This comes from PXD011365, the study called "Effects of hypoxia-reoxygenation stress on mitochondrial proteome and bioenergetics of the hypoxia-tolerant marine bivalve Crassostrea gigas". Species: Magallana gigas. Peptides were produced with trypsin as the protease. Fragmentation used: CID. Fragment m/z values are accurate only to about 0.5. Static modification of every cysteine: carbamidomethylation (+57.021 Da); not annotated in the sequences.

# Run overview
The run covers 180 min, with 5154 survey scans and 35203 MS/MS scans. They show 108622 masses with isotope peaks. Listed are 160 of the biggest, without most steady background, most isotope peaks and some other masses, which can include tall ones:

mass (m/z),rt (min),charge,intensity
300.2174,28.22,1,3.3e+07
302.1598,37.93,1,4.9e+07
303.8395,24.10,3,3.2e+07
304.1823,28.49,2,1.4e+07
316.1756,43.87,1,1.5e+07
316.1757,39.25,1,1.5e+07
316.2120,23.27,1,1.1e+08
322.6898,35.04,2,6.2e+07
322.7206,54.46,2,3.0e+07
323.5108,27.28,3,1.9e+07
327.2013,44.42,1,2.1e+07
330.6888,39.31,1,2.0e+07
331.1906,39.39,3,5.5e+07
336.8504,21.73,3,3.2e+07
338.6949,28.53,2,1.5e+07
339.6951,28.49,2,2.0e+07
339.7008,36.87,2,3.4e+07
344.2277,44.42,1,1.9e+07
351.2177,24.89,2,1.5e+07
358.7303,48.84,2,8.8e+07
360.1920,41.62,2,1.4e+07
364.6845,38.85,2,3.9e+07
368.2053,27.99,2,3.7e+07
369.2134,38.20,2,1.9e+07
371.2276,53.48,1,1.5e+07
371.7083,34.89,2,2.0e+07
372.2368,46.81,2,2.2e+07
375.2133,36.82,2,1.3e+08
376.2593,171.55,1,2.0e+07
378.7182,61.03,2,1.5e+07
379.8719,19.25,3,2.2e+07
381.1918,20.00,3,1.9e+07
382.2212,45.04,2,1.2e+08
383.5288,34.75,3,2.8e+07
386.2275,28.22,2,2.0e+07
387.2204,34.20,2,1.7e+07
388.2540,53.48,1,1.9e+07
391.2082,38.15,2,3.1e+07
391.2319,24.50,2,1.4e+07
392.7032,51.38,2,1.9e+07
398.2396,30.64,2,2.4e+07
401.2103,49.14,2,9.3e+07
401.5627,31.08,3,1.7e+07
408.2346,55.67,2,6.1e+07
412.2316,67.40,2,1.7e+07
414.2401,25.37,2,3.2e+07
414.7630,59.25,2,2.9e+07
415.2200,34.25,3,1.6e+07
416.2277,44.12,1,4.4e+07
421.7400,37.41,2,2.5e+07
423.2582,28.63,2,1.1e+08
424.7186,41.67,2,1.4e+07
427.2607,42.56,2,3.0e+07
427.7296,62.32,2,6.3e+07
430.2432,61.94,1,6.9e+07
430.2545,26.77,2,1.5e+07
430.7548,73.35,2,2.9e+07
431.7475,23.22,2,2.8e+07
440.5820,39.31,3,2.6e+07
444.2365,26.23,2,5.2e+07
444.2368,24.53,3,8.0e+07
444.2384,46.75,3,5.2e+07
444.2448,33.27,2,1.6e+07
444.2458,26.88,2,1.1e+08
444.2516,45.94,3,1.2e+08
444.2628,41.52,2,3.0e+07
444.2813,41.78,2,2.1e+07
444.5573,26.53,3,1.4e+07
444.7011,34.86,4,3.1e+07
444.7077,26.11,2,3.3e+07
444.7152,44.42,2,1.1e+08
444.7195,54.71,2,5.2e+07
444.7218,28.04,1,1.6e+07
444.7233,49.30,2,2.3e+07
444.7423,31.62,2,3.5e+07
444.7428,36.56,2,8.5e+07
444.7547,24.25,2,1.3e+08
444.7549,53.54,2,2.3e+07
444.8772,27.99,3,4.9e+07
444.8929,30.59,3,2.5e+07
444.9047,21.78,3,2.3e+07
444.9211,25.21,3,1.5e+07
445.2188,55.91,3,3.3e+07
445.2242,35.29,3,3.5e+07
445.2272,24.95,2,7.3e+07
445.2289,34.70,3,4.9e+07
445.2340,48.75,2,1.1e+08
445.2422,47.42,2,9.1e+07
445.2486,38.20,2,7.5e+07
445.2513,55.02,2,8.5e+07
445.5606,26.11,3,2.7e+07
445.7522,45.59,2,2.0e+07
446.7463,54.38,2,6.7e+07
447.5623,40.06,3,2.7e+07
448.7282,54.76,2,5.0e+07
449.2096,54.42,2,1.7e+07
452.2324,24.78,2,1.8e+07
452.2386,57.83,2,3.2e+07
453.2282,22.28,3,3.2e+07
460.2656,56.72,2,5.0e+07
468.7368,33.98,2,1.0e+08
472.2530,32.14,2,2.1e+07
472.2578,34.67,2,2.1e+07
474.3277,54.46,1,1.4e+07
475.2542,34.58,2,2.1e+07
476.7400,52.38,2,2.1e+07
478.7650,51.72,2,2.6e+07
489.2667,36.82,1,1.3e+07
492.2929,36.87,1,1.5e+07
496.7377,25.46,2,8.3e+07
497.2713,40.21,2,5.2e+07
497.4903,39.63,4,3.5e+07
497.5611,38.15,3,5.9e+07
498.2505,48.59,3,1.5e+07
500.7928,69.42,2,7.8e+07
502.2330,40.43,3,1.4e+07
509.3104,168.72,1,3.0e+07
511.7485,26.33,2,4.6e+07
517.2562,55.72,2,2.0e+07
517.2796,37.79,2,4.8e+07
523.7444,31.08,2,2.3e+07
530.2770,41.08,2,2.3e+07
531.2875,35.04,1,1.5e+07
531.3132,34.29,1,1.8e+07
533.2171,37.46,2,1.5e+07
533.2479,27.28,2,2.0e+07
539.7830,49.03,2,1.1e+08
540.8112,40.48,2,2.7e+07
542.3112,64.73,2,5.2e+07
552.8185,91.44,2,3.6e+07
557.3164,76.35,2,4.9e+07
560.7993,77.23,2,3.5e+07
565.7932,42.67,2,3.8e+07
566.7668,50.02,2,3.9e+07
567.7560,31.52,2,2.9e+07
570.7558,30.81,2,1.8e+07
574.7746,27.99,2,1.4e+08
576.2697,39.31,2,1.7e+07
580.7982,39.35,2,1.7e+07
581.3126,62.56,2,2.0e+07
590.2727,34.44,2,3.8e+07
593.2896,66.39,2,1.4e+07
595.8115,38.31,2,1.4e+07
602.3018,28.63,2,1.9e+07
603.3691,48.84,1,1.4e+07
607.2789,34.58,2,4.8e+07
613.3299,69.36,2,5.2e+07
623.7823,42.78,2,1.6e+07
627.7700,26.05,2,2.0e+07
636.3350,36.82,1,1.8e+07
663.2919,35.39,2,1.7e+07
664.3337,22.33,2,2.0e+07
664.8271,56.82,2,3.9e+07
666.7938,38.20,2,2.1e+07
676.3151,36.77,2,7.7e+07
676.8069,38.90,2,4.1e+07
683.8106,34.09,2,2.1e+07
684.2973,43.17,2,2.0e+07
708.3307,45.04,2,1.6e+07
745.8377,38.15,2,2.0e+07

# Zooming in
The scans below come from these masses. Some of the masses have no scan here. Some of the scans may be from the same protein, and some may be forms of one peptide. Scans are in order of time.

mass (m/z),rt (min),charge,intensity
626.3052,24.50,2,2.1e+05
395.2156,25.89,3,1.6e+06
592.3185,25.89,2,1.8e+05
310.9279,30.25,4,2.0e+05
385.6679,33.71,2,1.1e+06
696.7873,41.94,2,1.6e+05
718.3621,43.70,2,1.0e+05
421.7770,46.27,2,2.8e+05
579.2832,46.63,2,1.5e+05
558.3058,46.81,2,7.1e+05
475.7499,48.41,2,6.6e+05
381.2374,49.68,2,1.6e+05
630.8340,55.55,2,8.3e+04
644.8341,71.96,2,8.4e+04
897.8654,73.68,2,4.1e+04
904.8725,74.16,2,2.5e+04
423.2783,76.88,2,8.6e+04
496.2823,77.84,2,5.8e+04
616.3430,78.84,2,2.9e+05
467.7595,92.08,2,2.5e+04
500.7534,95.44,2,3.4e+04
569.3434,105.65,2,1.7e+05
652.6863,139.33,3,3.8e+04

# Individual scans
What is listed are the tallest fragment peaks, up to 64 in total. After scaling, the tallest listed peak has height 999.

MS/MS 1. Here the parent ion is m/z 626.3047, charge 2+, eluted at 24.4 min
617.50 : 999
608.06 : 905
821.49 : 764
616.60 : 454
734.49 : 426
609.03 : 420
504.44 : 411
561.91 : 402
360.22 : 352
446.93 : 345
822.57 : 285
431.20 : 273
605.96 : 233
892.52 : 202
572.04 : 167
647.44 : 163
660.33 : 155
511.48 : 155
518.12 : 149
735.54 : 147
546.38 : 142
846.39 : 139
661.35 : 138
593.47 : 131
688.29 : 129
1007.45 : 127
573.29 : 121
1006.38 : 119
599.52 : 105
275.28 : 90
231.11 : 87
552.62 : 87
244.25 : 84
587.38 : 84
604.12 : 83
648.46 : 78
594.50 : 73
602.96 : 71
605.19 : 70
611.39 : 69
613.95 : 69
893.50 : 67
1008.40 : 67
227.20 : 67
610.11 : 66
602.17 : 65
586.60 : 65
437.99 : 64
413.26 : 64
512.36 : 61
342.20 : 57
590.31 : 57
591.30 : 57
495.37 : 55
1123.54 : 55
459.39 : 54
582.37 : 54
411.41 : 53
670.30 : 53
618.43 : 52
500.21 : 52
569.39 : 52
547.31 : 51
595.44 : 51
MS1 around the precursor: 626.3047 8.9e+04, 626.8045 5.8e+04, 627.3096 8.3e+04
Peak assignments:
- 275.28: y2 +KK
- 459.39: y4 +AL
- 546.38: y5 +S
- 647.44: y6 +T
- 734.49: y7 +S
- 821.49: y8 +S
- 411.41: y8²⁺
- 892.52: y9 +A
- 446.93: y9²⁺
- 1007.45: y10 +D
- 504.44: y10²⁺
- 561.91: y11²⁺ +D
- 360.22: b3 +[Acetyl]-SDD
- 431.20: b4 +A
- 518.12: b5 +S
- 605.19: b6 +S
- 227.20: b2-H2O
- 342.20: b3-H2O
- 413.26: b4-H2O
- 500.21: b5-H2O
- 688.29: b7-H2O
- 846.39: b9-H2O
- 617.50: precursor-H2O²⁺
- 547.31: y5 iso1
- 648.46: y6 iso1
- 735.54: y7 iso1
- 822.57: y8 iso1
- 893.50: y9 iso1
- 1008.40: y10 iso1
Match: [Acetyl]-SDDASSTSALKK - 99%

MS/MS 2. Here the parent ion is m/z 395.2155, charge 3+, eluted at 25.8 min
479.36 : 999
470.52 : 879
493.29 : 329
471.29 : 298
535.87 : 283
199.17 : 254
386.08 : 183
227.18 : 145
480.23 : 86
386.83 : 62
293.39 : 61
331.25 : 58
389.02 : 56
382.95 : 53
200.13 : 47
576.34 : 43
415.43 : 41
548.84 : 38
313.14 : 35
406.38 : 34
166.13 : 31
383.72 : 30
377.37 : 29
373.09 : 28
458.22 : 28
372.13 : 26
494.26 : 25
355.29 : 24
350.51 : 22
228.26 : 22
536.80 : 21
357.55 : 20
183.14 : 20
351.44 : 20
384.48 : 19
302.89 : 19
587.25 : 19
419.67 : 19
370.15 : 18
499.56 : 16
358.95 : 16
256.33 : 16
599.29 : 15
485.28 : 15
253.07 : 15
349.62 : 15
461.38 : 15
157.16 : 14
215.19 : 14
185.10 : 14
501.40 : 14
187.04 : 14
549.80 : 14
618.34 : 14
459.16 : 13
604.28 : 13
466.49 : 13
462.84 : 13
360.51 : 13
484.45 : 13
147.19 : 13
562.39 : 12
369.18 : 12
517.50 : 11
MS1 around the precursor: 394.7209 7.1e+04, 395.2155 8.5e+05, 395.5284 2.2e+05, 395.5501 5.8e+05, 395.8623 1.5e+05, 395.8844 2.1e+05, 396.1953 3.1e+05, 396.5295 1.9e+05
Peak assignments:
- 372.13: y3 +KPK
- 406.38: y7²⁺
- 373.09: b3 +DEQ
- 227.18: y2-NH3 or b2-H2O
- 470.52: y8²⁺ or b8²⁺
Match: DEQPKDVKPK - 90%

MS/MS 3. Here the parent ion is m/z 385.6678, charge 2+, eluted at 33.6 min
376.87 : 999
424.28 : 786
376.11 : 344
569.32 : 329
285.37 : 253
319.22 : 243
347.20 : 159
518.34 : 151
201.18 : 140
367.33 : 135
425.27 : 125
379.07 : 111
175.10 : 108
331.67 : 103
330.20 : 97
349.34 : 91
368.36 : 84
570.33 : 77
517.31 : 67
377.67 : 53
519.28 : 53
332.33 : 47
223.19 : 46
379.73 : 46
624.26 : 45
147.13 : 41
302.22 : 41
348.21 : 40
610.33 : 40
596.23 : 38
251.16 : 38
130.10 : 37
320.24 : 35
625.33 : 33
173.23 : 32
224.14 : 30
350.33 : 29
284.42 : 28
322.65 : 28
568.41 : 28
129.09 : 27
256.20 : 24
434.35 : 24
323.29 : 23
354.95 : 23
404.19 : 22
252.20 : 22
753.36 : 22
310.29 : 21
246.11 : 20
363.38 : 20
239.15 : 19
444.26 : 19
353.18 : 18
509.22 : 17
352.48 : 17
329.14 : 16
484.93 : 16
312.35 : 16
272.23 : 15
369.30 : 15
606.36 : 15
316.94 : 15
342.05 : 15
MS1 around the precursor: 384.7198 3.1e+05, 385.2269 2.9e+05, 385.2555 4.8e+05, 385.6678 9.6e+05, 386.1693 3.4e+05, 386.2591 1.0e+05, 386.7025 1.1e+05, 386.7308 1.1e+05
Peak assignments: no assignments
Match: no reliable match

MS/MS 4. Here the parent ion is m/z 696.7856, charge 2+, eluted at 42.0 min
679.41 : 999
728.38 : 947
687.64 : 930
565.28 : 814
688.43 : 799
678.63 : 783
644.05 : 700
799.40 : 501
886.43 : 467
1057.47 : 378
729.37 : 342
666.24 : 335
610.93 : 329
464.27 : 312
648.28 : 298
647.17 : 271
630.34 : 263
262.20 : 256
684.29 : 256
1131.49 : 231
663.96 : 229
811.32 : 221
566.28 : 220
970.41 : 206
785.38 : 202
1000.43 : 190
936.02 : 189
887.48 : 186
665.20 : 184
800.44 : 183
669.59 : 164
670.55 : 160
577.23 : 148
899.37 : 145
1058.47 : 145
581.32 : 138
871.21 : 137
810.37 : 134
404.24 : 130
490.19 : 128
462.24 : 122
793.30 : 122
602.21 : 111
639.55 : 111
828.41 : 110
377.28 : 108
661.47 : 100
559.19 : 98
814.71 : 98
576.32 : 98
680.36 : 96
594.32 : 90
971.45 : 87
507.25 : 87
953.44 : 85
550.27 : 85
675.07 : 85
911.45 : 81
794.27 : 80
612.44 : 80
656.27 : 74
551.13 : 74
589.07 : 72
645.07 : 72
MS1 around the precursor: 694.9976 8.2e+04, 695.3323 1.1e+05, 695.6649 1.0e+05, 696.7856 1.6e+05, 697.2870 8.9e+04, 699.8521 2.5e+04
Peak assignments:
- 262.20: y2 +SR
- 377.28: y3 +D
- 464.27: y4 +S
- 565.28: y5 +T
- 728.38: y6 +Y
- 799.40: y7 +A
- 886.43: y8 +S
- 1000.43: y9 +N
- 1057.47: y10 +G
- 610.93: y11²⁺ +Y
- 639.55: y12²⁺ +G
- 507.25: b5
- 594.32: b6 +S
- 828.41: b8 +AY
- 1131.49: b11 +TSD
- 490.19: b5-NH3
- 576.32: b6-H2O
- 577.23: b6-NH3
- 648.28: b7-NH3
- 810.37: b8-H2O
- 811.32: b8-NH3
- 911.45: b9-H2O
- 687.64: precursor-H2O²⁺
- 566.28: y5 iso1
- 729.37: y6 iso1
- 800.44: y7 iso1
- 887.48: y8 iso1
- 1058.47: y10 iso1
Match: DGYGNSAYTSDSR - 99%

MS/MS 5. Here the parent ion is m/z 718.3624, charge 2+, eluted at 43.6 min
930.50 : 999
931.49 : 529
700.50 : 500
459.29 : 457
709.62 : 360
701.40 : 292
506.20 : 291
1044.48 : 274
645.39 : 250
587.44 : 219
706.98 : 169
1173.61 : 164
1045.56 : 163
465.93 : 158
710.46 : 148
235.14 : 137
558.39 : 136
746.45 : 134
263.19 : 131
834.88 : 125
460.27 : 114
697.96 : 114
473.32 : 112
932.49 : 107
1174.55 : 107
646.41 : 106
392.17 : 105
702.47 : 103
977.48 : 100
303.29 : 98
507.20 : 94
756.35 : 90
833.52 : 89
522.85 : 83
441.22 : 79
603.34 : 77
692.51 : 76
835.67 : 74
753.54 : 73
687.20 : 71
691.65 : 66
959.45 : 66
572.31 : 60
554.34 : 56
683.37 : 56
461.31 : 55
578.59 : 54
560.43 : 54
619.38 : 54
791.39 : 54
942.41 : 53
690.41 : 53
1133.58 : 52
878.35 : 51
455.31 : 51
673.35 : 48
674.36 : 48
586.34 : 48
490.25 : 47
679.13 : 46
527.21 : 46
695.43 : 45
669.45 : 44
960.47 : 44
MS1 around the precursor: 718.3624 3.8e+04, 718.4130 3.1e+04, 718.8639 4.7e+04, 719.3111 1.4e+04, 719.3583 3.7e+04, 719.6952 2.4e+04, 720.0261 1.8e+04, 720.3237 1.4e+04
Peak assignments:
- 303.29: y2 +QR
- 459.29: y4 +GV
- 558.39: y5 +V
- 645.39: y6 +S
- 746.45: y7 +T
- 833.52: y8 +S
- 930.50: y9 +P
- 465.93: y9²⁺
- 1044.48: y10 +N
- 522.85: y10²⁺
- 1173.61: y11 +E
- 587.44: y11²⁺
- 263.19: b2 +YV
- 392.17: b3 +E
- 506.20: b4 +N
- 603.34: b5 +P
- 690.41: b6 +S
- 791.39: b7 +T
- 878.35: b8 +S
- 977.48: b9 +V
- 1133.58: b11 +GV
- 441.22: y4-H2O
- 586.34: b5-NH3
- 673.35: b6-NH3
- 959.45: b9-H2O
- 235.14: a2
- 709.62: precursor-H2O²⁺
- 460.27: y4 iso1
- 507.20: b4 iso1
- 646.41: y6 iso1
- 931.49: y9 iso1
- 1045.56: y10 iso1
- 1174.55: y11 iso1
Match: YVENPSTSVGVQR - 99%

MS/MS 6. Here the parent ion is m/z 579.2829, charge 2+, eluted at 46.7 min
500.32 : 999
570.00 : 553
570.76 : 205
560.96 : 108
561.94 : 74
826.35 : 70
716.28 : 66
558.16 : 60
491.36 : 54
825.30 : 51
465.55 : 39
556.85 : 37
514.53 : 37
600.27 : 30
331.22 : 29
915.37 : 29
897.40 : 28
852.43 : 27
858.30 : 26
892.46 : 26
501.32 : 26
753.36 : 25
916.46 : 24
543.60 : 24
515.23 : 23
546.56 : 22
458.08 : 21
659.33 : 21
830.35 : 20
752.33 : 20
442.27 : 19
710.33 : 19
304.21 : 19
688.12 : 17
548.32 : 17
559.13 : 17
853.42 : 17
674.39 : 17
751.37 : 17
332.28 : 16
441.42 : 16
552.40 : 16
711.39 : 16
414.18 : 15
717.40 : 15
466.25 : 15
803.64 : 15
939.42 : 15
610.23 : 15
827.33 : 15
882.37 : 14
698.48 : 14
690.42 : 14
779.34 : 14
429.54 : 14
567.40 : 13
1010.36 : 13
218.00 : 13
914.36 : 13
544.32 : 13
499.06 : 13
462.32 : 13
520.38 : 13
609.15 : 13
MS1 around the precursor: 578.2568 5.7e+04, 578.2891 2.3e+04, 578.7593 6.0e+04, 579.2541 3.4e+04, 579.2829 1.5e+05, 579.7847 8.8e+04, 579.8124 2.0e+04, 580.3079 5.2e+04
Peak assignments:
- 558.16: y5
- 659.33: y6 +T
- 716.28: y7 +G
- 500.32: y9²⁺ +PW
- 600.27: b6
- 826.35: b8 +PE
- 570.00: precursor-H2O²⁺
- 559.13: y5 iso1
- 717.40: y7 iso1
- 827.33: b8 iso1
Match: GTPWGTPEQGK - 90%

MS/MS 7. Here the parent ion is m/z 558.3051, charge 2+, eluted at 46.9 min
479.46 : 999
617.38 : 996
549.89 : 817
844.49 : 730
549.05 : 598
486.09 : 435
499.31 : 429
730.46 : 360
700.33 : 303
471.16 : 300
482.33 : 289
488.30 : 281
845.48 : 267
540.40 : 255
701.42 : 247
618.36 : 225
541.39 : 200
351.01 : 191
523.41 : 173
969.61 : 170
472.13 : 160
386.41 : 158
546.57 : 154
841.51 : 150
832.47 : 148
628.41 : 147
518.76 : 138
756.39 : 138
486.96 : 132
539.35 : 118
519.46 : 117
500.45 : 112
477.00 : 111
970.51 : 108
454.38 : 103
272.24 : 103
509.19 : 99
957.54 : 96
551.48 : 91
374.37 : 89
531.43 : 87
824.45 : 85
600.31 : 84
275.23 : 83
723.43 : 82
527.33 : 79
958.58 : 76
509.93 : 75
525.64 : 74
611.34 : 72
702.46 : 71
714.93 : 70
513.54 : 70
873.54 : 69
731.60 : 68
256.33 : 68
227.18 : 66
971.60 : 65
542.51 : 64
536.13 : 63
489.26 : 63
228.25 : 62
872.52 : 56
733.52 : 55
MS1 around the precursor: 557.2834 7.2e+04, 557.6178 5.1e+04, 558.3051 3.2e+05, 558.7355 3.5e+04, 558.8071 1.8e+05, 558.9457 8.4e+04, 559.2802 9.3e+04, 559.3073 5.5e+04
Peak assignments:
- 275.23: y2 +QK
- 374.37: y3 +V
- 488.30: y4 +N
- 617.38: y5 +E
- 730.46: y6 +I
- 844.49: y7 +N
- 957.54: y8 +I
- 479.46: y8²⁺
- 272.24: b3 +SAI
- 499.31: b5 +NI
- 628.41: b6 +E
- 841.51: b8 +NV
- 969.61: b9 +Q
- 482.33: b5-NH3
- 611.34: b6-NH3
- 824.45: b8-NH3
- 549.05: precursor-H2O²⁺
- 489.26: y4 iso1
- 500.45: b5 iso1
- 618.36: y5 iso1
- 731.60: y6 iso1
- 845.48: y7 iso1
- 970.51: b9 iso1
Match: SAINIENVQK - 99%

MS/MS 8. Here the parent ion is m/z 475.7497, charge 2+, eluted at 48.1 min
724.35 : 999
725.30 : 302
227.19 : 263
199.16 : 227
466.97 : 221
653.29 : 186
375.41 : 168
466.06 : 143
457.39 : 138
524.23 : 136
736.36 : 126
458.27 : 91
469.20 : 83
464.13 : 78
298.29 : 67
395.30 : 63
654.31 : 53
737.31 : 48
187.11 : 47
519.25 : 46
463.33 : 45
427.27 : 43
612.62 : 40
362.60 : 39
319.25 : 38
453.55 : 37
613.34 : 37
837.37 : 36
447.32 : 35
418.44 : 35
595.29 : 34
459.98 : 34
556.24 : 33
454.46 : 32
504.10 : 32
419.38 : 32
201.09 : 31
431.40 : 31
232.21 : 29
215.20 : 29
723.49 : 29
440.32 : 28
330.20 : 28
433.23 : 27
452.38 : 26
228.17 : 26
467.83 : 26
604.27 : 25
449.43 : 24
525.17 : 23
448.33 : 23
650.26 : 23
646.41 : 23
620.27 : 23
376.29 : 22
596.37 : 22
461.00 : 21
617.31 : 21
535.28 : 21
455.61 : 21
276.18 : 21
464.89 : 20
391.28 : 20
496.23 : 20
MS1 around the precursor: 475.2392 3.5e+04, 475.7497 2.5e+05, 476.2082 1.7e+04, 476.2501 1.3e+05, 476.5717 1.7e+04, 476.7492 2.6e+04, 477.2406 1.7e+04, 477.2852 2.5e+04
Peak assignments:
- 232.21: y2 +GR
- 395.30: y3 +Y
- 524.23: y4 +E
- 653.29: y5 +E
- 724.35: y6 +A
- 837.37: y7 +L
- 227.19: b2 +LL
- 298.29: b3 +A
- 427.27: b4 +E
- 556.24: b5 +E
- 199.16: a2
- 466.97: precursor-H2O²⁺
- 525.17: y4 iso1
- 654.31: y5 iso1
- 725.30: y6 iso1
Match: LLAEEYGR - 99%

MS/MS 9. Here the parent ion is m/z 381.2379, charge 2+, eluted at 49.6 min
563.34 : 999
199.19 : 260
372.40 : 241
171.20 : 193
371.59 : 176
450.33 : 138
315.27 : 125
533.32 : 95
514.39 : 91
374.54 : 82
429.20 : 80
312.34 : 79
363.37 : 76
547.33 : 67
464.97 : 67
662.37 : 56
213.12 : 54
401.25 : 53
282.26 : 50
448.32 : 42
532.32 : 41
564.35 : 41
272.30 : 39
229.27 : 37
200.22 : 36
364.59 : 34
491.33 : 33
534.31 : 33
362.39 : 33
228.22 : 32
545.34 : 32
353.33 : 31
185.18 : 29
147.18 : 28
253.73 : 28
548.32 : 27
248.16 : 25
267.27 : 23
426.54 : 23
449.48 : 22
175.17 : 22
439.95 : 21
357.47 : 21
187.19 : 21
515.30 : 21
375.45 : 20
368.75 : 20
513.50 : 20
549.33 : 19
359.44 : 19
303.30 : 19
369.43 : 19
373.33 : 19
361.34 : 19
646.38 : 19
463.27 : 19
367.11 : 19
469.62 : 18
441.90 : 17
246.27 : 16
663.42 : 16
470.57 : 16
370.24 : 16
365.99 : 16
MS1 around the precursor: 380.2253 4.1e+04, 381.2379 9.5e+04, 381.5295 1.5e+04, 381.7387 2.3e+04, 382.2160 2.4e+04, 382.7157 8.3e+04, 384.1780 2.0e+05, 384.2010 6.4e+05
Peak assignments: no assignments
Match: unidentified

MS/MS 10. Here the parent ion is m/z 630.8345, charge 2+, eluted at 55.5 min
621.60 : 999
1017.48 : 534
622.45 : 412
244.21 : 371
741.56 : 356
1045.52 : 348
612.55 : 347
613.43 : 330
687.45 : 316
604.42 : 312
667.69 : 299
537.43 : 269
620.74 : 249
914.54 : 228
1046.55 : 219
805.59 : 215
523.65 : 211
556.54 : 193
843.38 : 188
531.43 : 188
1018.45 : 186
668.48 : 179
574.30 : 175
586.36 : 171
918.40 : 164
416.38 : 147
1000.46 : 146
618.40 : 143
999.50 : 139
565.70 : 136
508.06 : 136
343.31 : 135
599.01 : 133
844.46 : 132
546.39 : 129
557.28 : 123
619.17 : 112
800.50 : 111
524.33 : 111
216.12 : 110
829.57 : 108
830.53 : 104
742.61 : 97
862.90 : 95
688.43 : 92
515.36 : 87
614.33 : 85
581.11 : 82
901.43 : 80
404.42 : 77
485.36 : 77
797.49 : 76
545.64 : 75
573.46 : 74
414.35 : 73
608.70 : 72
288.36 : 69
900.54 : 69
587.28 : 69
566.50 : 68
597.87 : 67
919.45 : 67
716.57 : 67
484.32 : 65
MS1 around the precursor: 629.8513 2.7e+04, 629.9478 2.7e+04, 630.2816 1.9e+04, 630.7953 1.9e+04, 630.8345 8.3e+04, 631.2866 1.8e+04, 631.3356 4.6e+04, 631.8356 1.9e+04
Peak assignments:
- 244.21: y2 +PK
- 343.31: y3 +V
- 414.35: y4 +A
- 485.36: y5 +A
- 586.36: y6 +T
- 687.45: y7 +T
- 800.50: y8 +L
- 914.54: y9 +N
- 1045.52: y10 +M
- 216.12: b2 +SQ
- 574.30: b5 +MNL
- 918.40: b9
- 1017.48: b10 +V
- 557.28: b5-NH3
- 900.54: b9-H2O
- 901.43: b9-NH3
- 999.50: b10-H2O
- 1000.46: b10-NH3
- 621.60: precursor-H2O²⁺
- 688.43: y7 iso1
- 919.45: b9 iso1
- 1018.45: b10 iso1
- 1046.55: y10 iso1
Match: SQMNLTTAAVPK - 99%

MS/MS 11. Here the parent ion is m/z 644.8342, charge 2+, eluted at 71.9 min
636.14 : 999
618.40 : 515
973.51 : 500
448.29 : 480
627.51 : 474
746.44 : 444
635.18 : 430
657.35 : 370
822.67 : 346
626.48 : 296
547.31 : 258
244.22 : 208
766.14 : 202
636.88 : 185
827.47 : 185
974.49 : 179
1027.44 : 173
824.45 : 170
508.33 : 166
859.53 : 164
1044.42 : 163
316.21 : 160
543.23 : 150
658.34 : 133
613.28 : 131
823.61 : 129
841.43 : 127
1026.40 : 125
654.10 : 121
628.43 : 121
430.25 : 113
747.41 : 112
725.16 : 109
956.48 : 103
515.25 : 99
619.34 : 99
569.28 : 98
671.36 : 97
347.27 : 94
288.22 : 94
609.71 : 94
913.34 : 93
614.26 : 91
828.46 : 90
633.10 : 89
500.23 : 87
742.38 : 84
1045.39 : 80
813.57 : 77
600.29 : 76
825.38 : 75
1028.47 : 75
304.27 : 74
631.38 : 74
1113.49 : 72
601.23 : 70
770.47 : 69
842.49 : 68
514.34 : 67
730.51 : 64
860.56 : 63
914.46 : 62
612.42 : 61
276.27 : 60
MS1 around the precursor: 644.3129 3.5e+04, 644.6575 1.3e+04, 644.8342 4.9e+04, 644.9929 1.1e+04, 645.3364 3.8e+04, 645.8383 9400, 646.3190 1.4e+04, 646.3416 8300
Peak assignments:
- 276.27: y2 +TR
- 347.27: y3 +A
- 448.29: y4 +T
- 547.31: y5 +V
- 618.40: y6 +A
- 746.44: y7 +Q
- 859.53: y8 +L
- 973.51: y9 +N
- 316.21: b2 +WE
- 430.25: b3 +N
- 543.23: b4 +L
- 671.36: b5 +Q
- 742.38: b6 +A
- 841.43: b7 +V
- 600.29: y6-H2O
- 824.45: b7-NH3
- 288.22: a2
- 515.25: a4
- 636.14: precursor-H2O²⁺
- 619.34: y6 iso1
- 747.41: y7 iso1
- 825.38: b7-NH3 iso1
- 860.56: y8 iso1
- 974.49: y9 iso1
Match: WENLQAVTATR - 99%

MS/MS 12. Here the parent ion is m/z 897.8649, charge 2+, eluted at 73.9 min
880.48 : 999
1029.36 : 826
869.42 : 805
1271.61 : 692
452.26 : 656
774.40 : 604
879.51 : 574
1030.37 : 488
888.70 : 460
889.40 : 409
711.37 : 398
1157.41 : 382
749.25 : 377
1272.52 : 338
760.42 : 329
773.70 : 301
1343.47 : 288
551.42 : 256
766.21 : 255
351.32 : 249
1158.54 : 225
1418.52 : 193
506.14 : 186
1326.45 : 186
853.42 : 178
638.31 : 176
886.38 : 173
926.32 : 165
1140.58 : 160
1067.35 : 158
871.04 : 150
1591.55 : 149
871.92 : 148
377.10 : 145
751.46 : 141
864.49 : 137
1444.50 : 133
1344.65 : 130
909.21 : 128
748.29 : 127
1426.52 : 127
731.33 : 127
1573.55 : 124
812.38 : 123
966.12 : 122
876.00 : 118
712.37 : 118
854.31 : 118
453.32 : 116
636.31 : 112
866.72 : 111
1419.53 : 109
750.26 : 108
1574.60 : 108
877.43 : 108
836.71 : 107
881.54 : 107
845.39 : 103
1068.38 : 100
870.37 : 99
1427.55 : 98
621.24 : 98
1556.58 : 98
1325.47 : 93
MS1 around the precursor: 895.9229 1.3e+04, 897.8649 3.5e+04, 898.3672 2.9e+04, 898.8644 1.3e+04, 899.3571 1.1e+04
Peak assignments:
- 351.32: y3 +FGK
- 452.26: y4 +T
- 551.42: y5 +V
- 711.37: y6 +C
- 812.38: y7 +T
- 869.42: y8 +G
- 1029.36: y9 +C
- 1157.41: y10 +Q
- 1271.61: y11 +N
- 636.31: y11²⁺
- 1418.52: y12 +F
- 760.42: y13²⁺ +T
- 377.10: b3 +CDT
- 638.31: b5 +FN
- 766.21: b6 +Q
- 926.32: b7 +C
- 1343.47: b11
- 1444.50: b12 +T
- 1591.55: b13 +F
- 506.14: b4-H2O
- 621.24: b5-NH3
- 748.29: b6-H2O
- 749.25: b6-NH3
- 909.21: b7-NH3
- 1067.35: b9-NH3
- 1325.47: b11-H2O
- 1326.45: b11-NH3
- 1426.52: b12-H2O
- 1573.55: b13-H2O
- 888.70: precursor-H2O²⁺
- 453.32: y4 iso1
- 712.37: y6 iso1
- 750.26: b6-NH3 iso1
- 870.37: y8 iso1
- 1030.37: y9 iso1
- 1068.38: b9-NH3 iso1
- 1158.54: y10 iso1
- 1272.52: y11 iso1
- 1344.65: b11 iso1
- 1419.53: y12 iso1
Match: CDTFNQCGTCVTFGK - 99%

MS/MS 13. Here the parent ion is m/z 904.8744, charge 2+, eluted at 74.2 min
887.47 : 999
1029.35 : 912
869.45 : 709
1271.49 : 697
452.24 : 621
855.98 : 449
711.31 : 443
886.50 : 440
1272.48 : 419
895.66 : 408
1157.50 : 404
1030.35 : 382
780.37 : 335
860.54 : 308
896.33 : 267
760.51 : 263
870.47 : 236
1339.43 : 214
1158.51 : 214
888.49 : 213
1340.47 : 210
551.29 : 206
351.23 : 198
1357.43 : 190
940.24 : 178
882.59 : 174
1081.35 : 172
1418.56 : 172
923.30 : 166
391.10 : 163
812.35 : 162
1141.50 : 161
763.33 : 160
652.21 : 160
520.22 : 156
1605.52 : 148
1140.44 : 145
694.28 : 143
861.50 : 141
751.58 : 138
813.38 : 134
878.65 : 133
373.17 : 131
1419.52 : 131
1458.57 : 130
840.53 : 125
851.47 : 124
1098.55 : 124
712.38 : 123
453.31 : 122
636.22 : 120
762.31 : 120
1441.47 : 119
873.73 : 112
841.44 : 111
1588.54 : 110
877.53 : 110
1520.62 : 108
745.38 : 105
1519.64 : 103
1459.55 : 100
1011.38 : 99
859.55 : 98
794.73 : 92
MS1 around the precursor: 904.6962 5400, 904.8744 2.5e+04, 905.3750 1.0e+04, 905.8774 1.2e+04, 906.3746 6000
Peak assignments: no assignments
Match: unknown

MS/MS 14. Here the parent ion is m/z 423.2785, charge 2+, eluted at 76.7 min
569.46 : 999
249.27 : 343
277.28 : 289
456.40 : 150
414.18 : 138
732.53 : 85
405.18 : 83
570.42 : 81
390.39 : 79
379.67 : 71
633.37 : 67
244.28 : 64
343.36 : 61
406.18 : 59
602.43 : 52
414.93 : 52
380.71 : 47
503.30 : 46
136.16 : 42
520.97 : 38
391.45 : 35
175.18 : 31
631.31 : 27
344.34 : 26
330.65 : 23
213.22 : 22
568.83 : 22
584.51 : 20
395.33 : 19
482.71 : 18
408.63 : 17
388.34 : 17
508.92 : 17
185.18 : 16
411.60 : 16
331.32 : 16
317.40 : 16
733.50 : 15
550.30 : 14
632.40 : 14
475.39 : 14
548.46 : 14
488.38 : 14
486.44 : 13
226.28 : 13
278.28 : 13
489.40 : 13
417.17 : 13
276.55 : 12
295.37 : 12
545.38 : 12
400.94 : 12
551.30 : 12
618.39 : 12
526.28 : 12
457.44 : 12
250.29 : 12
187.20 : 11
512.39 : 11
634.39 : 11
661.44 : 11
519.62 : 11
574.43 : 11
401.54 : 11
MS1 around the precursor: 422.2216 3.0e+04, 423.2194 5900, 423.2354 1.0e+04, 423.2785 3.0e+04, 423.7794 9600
Peak assignments:
- 244.28: y2 +PK
- 343.36: y3 +V
- 456.40: y4 +I
- 569.46: y5 +L
- 732.53: y6 +Y
- 277.28: b2 +LY
- 390.39: b3 +L
- 503.30: b4 +I
- 602.43: b5 +V
- 584.51: b5-H2O
- 249.27: a2
- 414.18: precursor-H2O²⁺
- 136.16: immonium Y
- 457.44: y4 iso1
- 570.42: y5 iso1
- 733.50: y6 iso1
Match: LYLIVPK - 99%

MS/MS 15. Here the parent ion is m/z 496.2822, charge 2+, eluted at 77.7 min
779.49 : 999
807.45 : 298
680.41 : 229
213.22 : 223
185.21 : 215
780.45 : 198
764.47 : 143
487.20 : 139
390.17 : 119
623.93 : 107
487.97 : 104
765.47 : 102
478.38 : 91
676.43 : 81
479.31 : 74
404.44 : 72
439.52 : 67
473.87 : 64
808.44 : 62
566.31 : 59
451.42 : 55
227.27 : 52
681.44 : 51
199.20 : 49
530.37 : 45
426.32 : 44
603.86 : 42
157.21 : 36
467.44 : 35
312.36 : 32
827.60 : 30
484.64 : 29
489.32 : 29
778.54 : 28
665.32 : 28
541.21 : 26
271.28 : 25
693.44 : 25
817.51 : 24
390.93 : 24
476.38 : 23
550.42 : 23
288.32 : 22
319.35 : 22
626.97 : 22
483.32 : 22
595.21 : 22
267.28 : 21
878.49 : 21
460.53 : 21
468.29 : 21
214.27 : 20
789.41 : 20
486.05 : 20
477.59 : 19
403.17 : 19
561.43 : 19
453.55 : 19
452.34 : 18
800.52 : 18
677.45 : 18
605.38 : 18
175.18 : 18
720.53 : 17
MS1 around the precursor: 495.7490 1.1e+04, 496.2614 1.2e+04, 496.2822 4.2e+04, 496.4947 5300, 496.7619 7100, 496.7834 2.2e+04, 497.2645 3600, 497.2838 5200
Peak assignments:
- 175.18: y1 +R
- 288.32: y2 +L
- 451.42: y3 +Y
- 566.31: y4 +D
- 680.41: y5 +N
- 779.49: y6 +V
- 390.17: y6²⁺
- 878.49: y7 +V
- 213.22: b2 +LV
- 312.36: b3 +V
- 426.32: b4 +N
- 817.51: b7 +DYL
- 157.21: y1-H2O
- 271.28: y2-NH3
- 800.52: b7-NH3
- 185.21: a2
- 676.43: a6
- 487.20: precursor-H2O²⁺
- 452.34: y3 iso1
- 681.44: y5 iso1
- 780.45: y6 iso1
Match: LVVNDYLR - 99%

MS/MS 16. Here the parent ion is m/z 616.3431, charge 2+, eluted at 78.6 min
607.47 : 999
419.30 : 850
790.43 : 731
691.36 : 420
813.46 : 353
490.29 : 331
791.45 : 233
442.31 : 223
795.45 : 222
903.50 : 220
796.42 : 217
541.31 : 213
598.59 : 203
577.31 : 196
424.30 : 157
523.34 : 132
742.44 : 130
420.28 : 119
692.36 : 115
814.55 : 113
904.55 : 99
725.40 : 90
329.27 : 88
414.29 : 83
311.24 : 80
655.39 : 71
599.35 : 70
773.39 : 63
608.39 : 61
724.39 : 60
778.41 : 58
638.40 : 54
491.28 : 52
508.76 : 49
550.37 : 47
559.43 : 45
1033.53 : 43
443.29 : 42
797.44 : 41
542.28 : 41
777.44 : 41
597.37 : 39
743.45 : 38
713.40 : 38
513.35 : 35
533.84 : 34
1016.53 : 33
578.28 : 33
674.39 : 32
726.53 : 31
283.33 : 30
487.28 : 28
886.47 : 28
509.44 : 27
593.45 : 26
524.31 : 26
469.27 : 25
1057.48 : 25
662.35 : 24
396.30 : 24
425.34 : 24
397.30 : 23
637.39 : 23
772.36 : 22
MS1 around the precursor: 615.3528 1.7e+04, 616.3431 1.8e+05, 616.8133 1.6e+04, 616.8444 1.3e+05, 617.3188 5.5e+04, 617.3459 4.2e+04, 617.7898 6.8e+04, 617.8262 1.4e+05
Peak assignments:
- 419.30: y3 +PFR
- 490.29: y4 +A
- 577.31: y5 +S
- 691.36: y6 +N
- 790.43: y7 +V
- 903.50: y8 +I
- 1016.53: y9 +L
- 329.27: b4
- 442.31: b5 +I
- 541.31: b6 +V
- 655.39: b7 +N
- 742.44: b8 +S
- 813.46: b9 +A
- 1057.48: b11 +PF
- 674.39: y6-NH3
- 772.36: y7-H2O
- 773.39: y7-NH3
- 886.47: y8-NH3
- 311.24: b4-H2O
- 424.30: b5-H2O
- 523.34: b6-H2O
- 637.39: b7-H2O
- 638.40: b7-NH3
- 724.39: b8-H2O
- 725.40: b8-NH3
- 795.45: b9-H2O
- 414.29: a5
- 513.35: a6
- 607.47: precursor-H2O²⁺
- 420.28: y3 iso1
- 425.34: b5-H2O iso1
- 443.29: b5 iso1
- 491.28: y4 iso1
- 524.31: b6-H2O iso1
- 542.28: b6 iso1
- 578.28: y5 iso1
- 692.36: y6 iso1
- 726.53: b8-NH3 iso1
- 743.45: b8 iso1
- 791.45: y7 iso1
- 814.55: b9 iso1
- 904.55: y8 iso1
Match: GGTLIVNSAPFR - 99%

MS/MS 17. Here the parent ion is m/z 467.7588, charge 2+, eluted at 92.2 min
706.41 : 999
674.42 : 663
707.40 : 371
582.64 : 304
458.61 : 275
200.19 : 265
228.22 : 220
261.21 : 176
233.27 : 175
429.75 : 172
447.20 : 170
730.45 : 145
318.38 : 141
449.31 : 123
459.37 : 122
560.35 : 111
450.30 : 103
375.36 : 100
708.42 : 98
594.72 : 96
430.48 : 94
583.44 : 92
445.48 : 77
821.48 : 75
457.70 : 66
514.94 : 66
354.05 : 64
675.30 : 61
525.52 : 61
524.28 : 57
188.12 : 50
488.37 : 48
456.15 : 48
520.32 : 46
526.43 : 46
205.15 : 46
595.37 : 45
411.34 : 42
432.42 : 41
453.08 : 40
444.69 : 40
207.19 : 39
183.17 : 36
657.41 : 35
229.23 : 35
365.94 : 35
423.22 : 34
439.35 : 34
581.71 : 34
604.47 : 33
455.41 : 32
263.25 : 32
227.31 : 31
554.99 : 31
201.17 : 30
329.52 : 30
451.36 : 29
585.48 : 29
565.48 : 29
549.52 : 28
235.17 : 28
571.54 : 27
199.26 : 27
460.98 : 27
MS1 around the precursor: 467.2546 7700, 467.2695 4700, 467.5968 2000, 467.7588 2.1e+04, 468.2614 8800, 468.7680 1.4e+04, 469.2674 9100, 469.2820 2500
Peak assignments:
- 205.15: y1 +W
- 447.20: y3 +NK
- 560.35: y4 +I
- 674.42: y5 +N
- 821.48: y6 +F
- 261.21: b2 +IF
- 375.36: b3 +N
- 488.37: b4 +I
- 730.45: b6 +NK
- 657.41: y5-NH3
- 233.27: a2
- 458.61: precursor-H2O²⁺
- 675.30: y5 iso1
Match: IFNINKW - 98%

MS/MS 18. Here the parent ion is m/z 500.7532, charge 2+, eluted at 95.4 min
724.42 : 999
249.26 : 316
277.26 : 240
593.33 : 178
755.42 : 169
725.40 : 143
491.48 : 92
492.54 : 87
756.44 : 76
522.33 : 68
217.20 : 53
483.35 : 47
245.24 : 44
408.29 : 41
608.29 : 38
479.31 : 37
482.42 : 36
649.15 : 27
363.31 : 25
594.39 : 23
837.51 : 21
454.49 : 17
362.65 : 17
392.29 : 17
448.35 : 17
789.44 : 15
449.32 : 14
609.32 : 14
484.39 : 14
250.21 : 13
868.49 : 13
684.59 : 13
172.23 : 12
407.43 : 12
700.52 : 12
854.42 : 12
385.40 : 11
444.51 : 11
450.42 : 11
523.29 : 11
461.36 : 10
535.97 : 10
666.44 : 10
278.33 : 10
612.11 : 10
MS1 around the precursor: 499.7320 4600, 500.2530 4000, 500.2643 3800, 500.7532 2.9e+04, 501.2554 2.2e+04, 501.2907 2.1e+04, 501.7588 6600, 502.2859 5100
Peak assignments:
- 522.33: y4
- 593.33: y5 +A
- 724.42: y6 +M
- 837.51: y7 +L
- 277.26: b2 +YL
- 479.31: b4 +MA
- 249.26: a2
- 491.48: precursor-H2O²⁺
- 523.29: y4 iso1
- 594.39: y5 iso1
- 725.40: y6 iso1
Match: YLMAPMFK - 98%

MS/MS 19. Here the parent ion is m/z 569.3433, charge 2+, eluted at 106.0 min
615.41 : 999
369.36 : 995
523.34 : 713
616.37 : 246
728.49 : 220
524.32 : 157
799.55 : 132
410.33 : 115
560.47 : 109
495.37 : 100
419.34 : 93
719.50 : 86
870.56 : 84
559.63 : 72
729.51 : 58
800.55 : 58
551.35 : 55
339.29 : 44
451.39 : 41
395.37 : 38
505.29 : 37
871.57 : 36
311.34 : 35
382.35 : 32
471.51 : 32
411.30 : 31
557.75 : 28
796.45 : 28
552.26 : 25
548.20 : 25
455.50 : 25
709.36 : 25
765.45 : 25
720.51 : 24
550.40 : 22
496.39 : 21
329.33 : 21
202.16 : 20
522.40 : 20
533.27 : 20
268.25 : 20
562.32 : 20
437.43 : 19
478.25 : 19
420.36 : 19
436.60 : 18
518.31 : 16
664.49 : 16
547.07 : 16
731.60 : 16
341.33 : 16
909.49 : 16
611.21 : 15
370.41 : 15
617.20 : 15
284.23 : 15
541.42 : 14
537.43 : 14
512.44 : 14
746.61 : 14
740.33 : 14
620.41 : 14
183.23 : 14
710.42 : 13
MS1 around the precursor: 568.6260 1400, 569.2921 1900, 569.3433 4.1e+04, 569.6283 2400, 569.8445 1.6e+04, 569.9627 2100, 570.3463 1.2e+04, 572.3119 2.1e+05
Peak assignments:
- 419.34: y3 +PFR
- 615.41: y5 +PV
- 728.49: y6 +L
- 799.55: y7 +A
- 870.56: y8 +A
- 339.29: b4
- 410.33: b5 +A
- 523.34: b6 +L
- 719.50: b8 +PV
- 505.29: b6-H2O
- 311.34: a4
- 382.35: a5
- 495.37: a6
- 560.47: precursor-H2O²⁺
- 411.30: b5 iso1
- 420.36: y3 iso1
- 524.32: b6 iso1
- 616.37: y5 iso1
- 720.51: b8 iso1
- 729.51: y6 iso1
- 800.55: y7 iso1
- 871.57: y8 iso1
Match: GPIAALPVPFR - 99%

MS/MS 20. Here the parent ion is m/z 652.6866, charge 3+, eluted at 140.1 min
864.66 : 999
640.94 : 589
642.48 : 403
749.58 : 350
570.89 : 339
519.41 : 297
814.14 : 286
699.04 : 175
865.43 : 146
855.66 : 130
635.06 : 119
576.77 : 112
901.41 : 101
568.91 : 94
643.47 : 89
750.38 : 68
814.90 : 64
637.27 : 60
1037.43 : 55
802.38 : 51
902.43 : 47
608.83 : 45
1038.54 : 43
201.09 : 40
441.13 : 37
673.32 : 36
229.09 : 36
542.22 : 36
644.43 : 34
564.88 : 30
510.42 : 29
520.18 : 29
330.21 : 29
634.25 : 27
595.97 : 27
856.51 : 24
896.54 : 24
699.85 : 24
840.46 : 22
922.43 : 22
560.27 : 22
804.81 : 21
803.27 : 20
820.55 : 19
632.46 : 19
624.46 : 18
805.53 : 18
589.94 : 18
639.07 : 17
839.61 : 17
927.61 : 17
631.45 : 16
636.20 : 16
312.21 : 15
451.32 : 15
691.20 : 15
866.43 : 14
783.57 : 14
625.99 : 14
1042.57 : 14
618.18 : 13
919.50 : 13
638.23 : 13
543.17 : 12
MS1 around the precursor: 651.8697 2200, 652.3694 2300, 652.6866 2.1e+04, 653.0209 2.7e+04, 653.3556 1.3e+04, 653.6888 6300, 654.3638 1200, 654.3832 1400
Peak assignments:
- 1037.43: y9
- 519.41: y9²⁺
- 568.91: y10²⁺ +V
- 642.48: y11²⁺ +F
- 699.04: y12²⁺ +L
- 749.58: y13²⁺ +T
- 814.14: y14²⁺ +E
- 864.66: y15²⁺ +T
- 576.77: y15³⁺
- 229.09: b2 +DL
- 330.21: b3 +T
- 560.27: b5 +ET
- 673.32: b6 +L
- 919.50: b8 +FV
- 855.66: y15-H2O²⁺
- 570.89: y15-H2O³⁺
- 441.13: b4-H2O
- 542.22: b5-H2O
- 802.38: b7-H2O
- 901.41: b8-H2O
- 896.54: b16-H2O²⁺
- 201.09: a2
- 543.17: b5-H2O iso1
- 803.27: b7-H2O iso1
- 902.43: b8-H2O iso1
- 1038.54: y9 iso1
Match: DLTETLFVPTSNQHLLK - 99%

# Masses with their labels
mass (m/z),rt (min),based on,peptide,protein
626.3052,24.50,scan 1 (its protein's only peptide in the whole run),[Acetyl]-SDDASSTSALKK,Death domain-containing protein (K1QVQ1) (rests on one peptide)
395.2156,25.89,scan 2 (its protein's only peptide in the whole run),DEQPKDVKPK,chitin synthase (A0A8W8L9S5) (rests on one peptide)
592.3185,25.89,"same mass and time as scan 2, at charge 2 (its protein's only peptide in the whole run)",DEQPKDVKPK,chitin synthase (A0A8W8L9S5) (rests on one peptide)
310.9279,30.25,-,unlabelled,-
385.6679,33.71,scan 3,unlabelled,-
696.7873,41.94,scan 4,DGYGNSAYTSDSR,Uncharacterized protein (A0A8W8MY44)
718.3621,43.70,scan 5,YVENPSTSVGVQR,Ig-like domain-containing protein (A0A8W8M8G3)
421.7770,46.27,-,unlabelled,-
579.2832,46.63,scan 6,GTPWGTPEQGK,ORM1-like protein 2 (A0A8W8MF26)
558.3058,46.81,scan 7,SAINIENVQK,RING-type E3 ubiquitin transferase (A0A8W8KBT2)
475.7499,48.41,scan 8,LLAEEYGR,Hcy-binding domain-containing protein (A0A8W8LQ87)
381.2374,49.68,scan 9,unlabelled,-
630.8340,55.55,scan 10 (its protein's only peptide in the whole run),SQMNLTTAAVPK,DUF7886 domain-containing protein (A0A8W8IN39) (rests on one peptide)
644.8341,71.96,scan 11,WENLQAVTATR,Spectrin alpha chain (K1R401)
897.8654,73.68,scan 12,CDTFNQCGTCVTFGK,cathepsin X (A0A8W8K2C9)
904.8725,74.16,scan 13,unlabelled,-
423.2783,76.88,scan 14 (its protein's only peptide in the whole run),LYLIVPK,Stimulator of interferon genes protein (A0A8W8JPP1) (rests on one peptide)
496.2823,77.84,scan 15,LVVNDYLR,Mitochondrial glutamate carrier 2 (A0A8W8J0Q8)
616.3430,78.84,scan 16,GGTLIVNSAPFR,NEDD4-binding protein 2 (K1QAA9)
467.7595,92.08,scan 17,IFNINKW,ORM1-like protein 2 (A0A8W8MF26)
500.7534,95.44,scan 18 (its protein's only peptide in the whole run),YLMAPMFK,Dehydrogenase/reductase SDR family member 13 (K1QSX2) (rests on one peptide)
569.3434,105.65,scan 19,GPIAALPVPFR,Hcy-binding domain-containing protein (A0A8W8LQ87)
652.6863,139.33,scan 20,DLTETLFVPTSNQHLLK,NEDD4-binding protein 2 (K1QAA9)

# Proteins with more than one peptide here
- Scans 6 and 17: 2 peptides of ORM1-like protein 2 (A0A8W8MF26, Magallana gigas). These scans cover residues 100-110 and 178-184 of its 184 residues.
- Scans 8 and 19: 2 peptides of Hcy-binding domain-containing protein (A0A8W8LQ87, Magallana gigas). These scans cover residues 263-273 and 336-343 of its 376 residues.
- Scans 16 and 20: 2 peptides of NEDD4-binding protein 2 (CGI_10028574, K1QAA9, Magallana gigas). These scans cover residues 1868-1879 and 2013-2029 of its 2160 residues.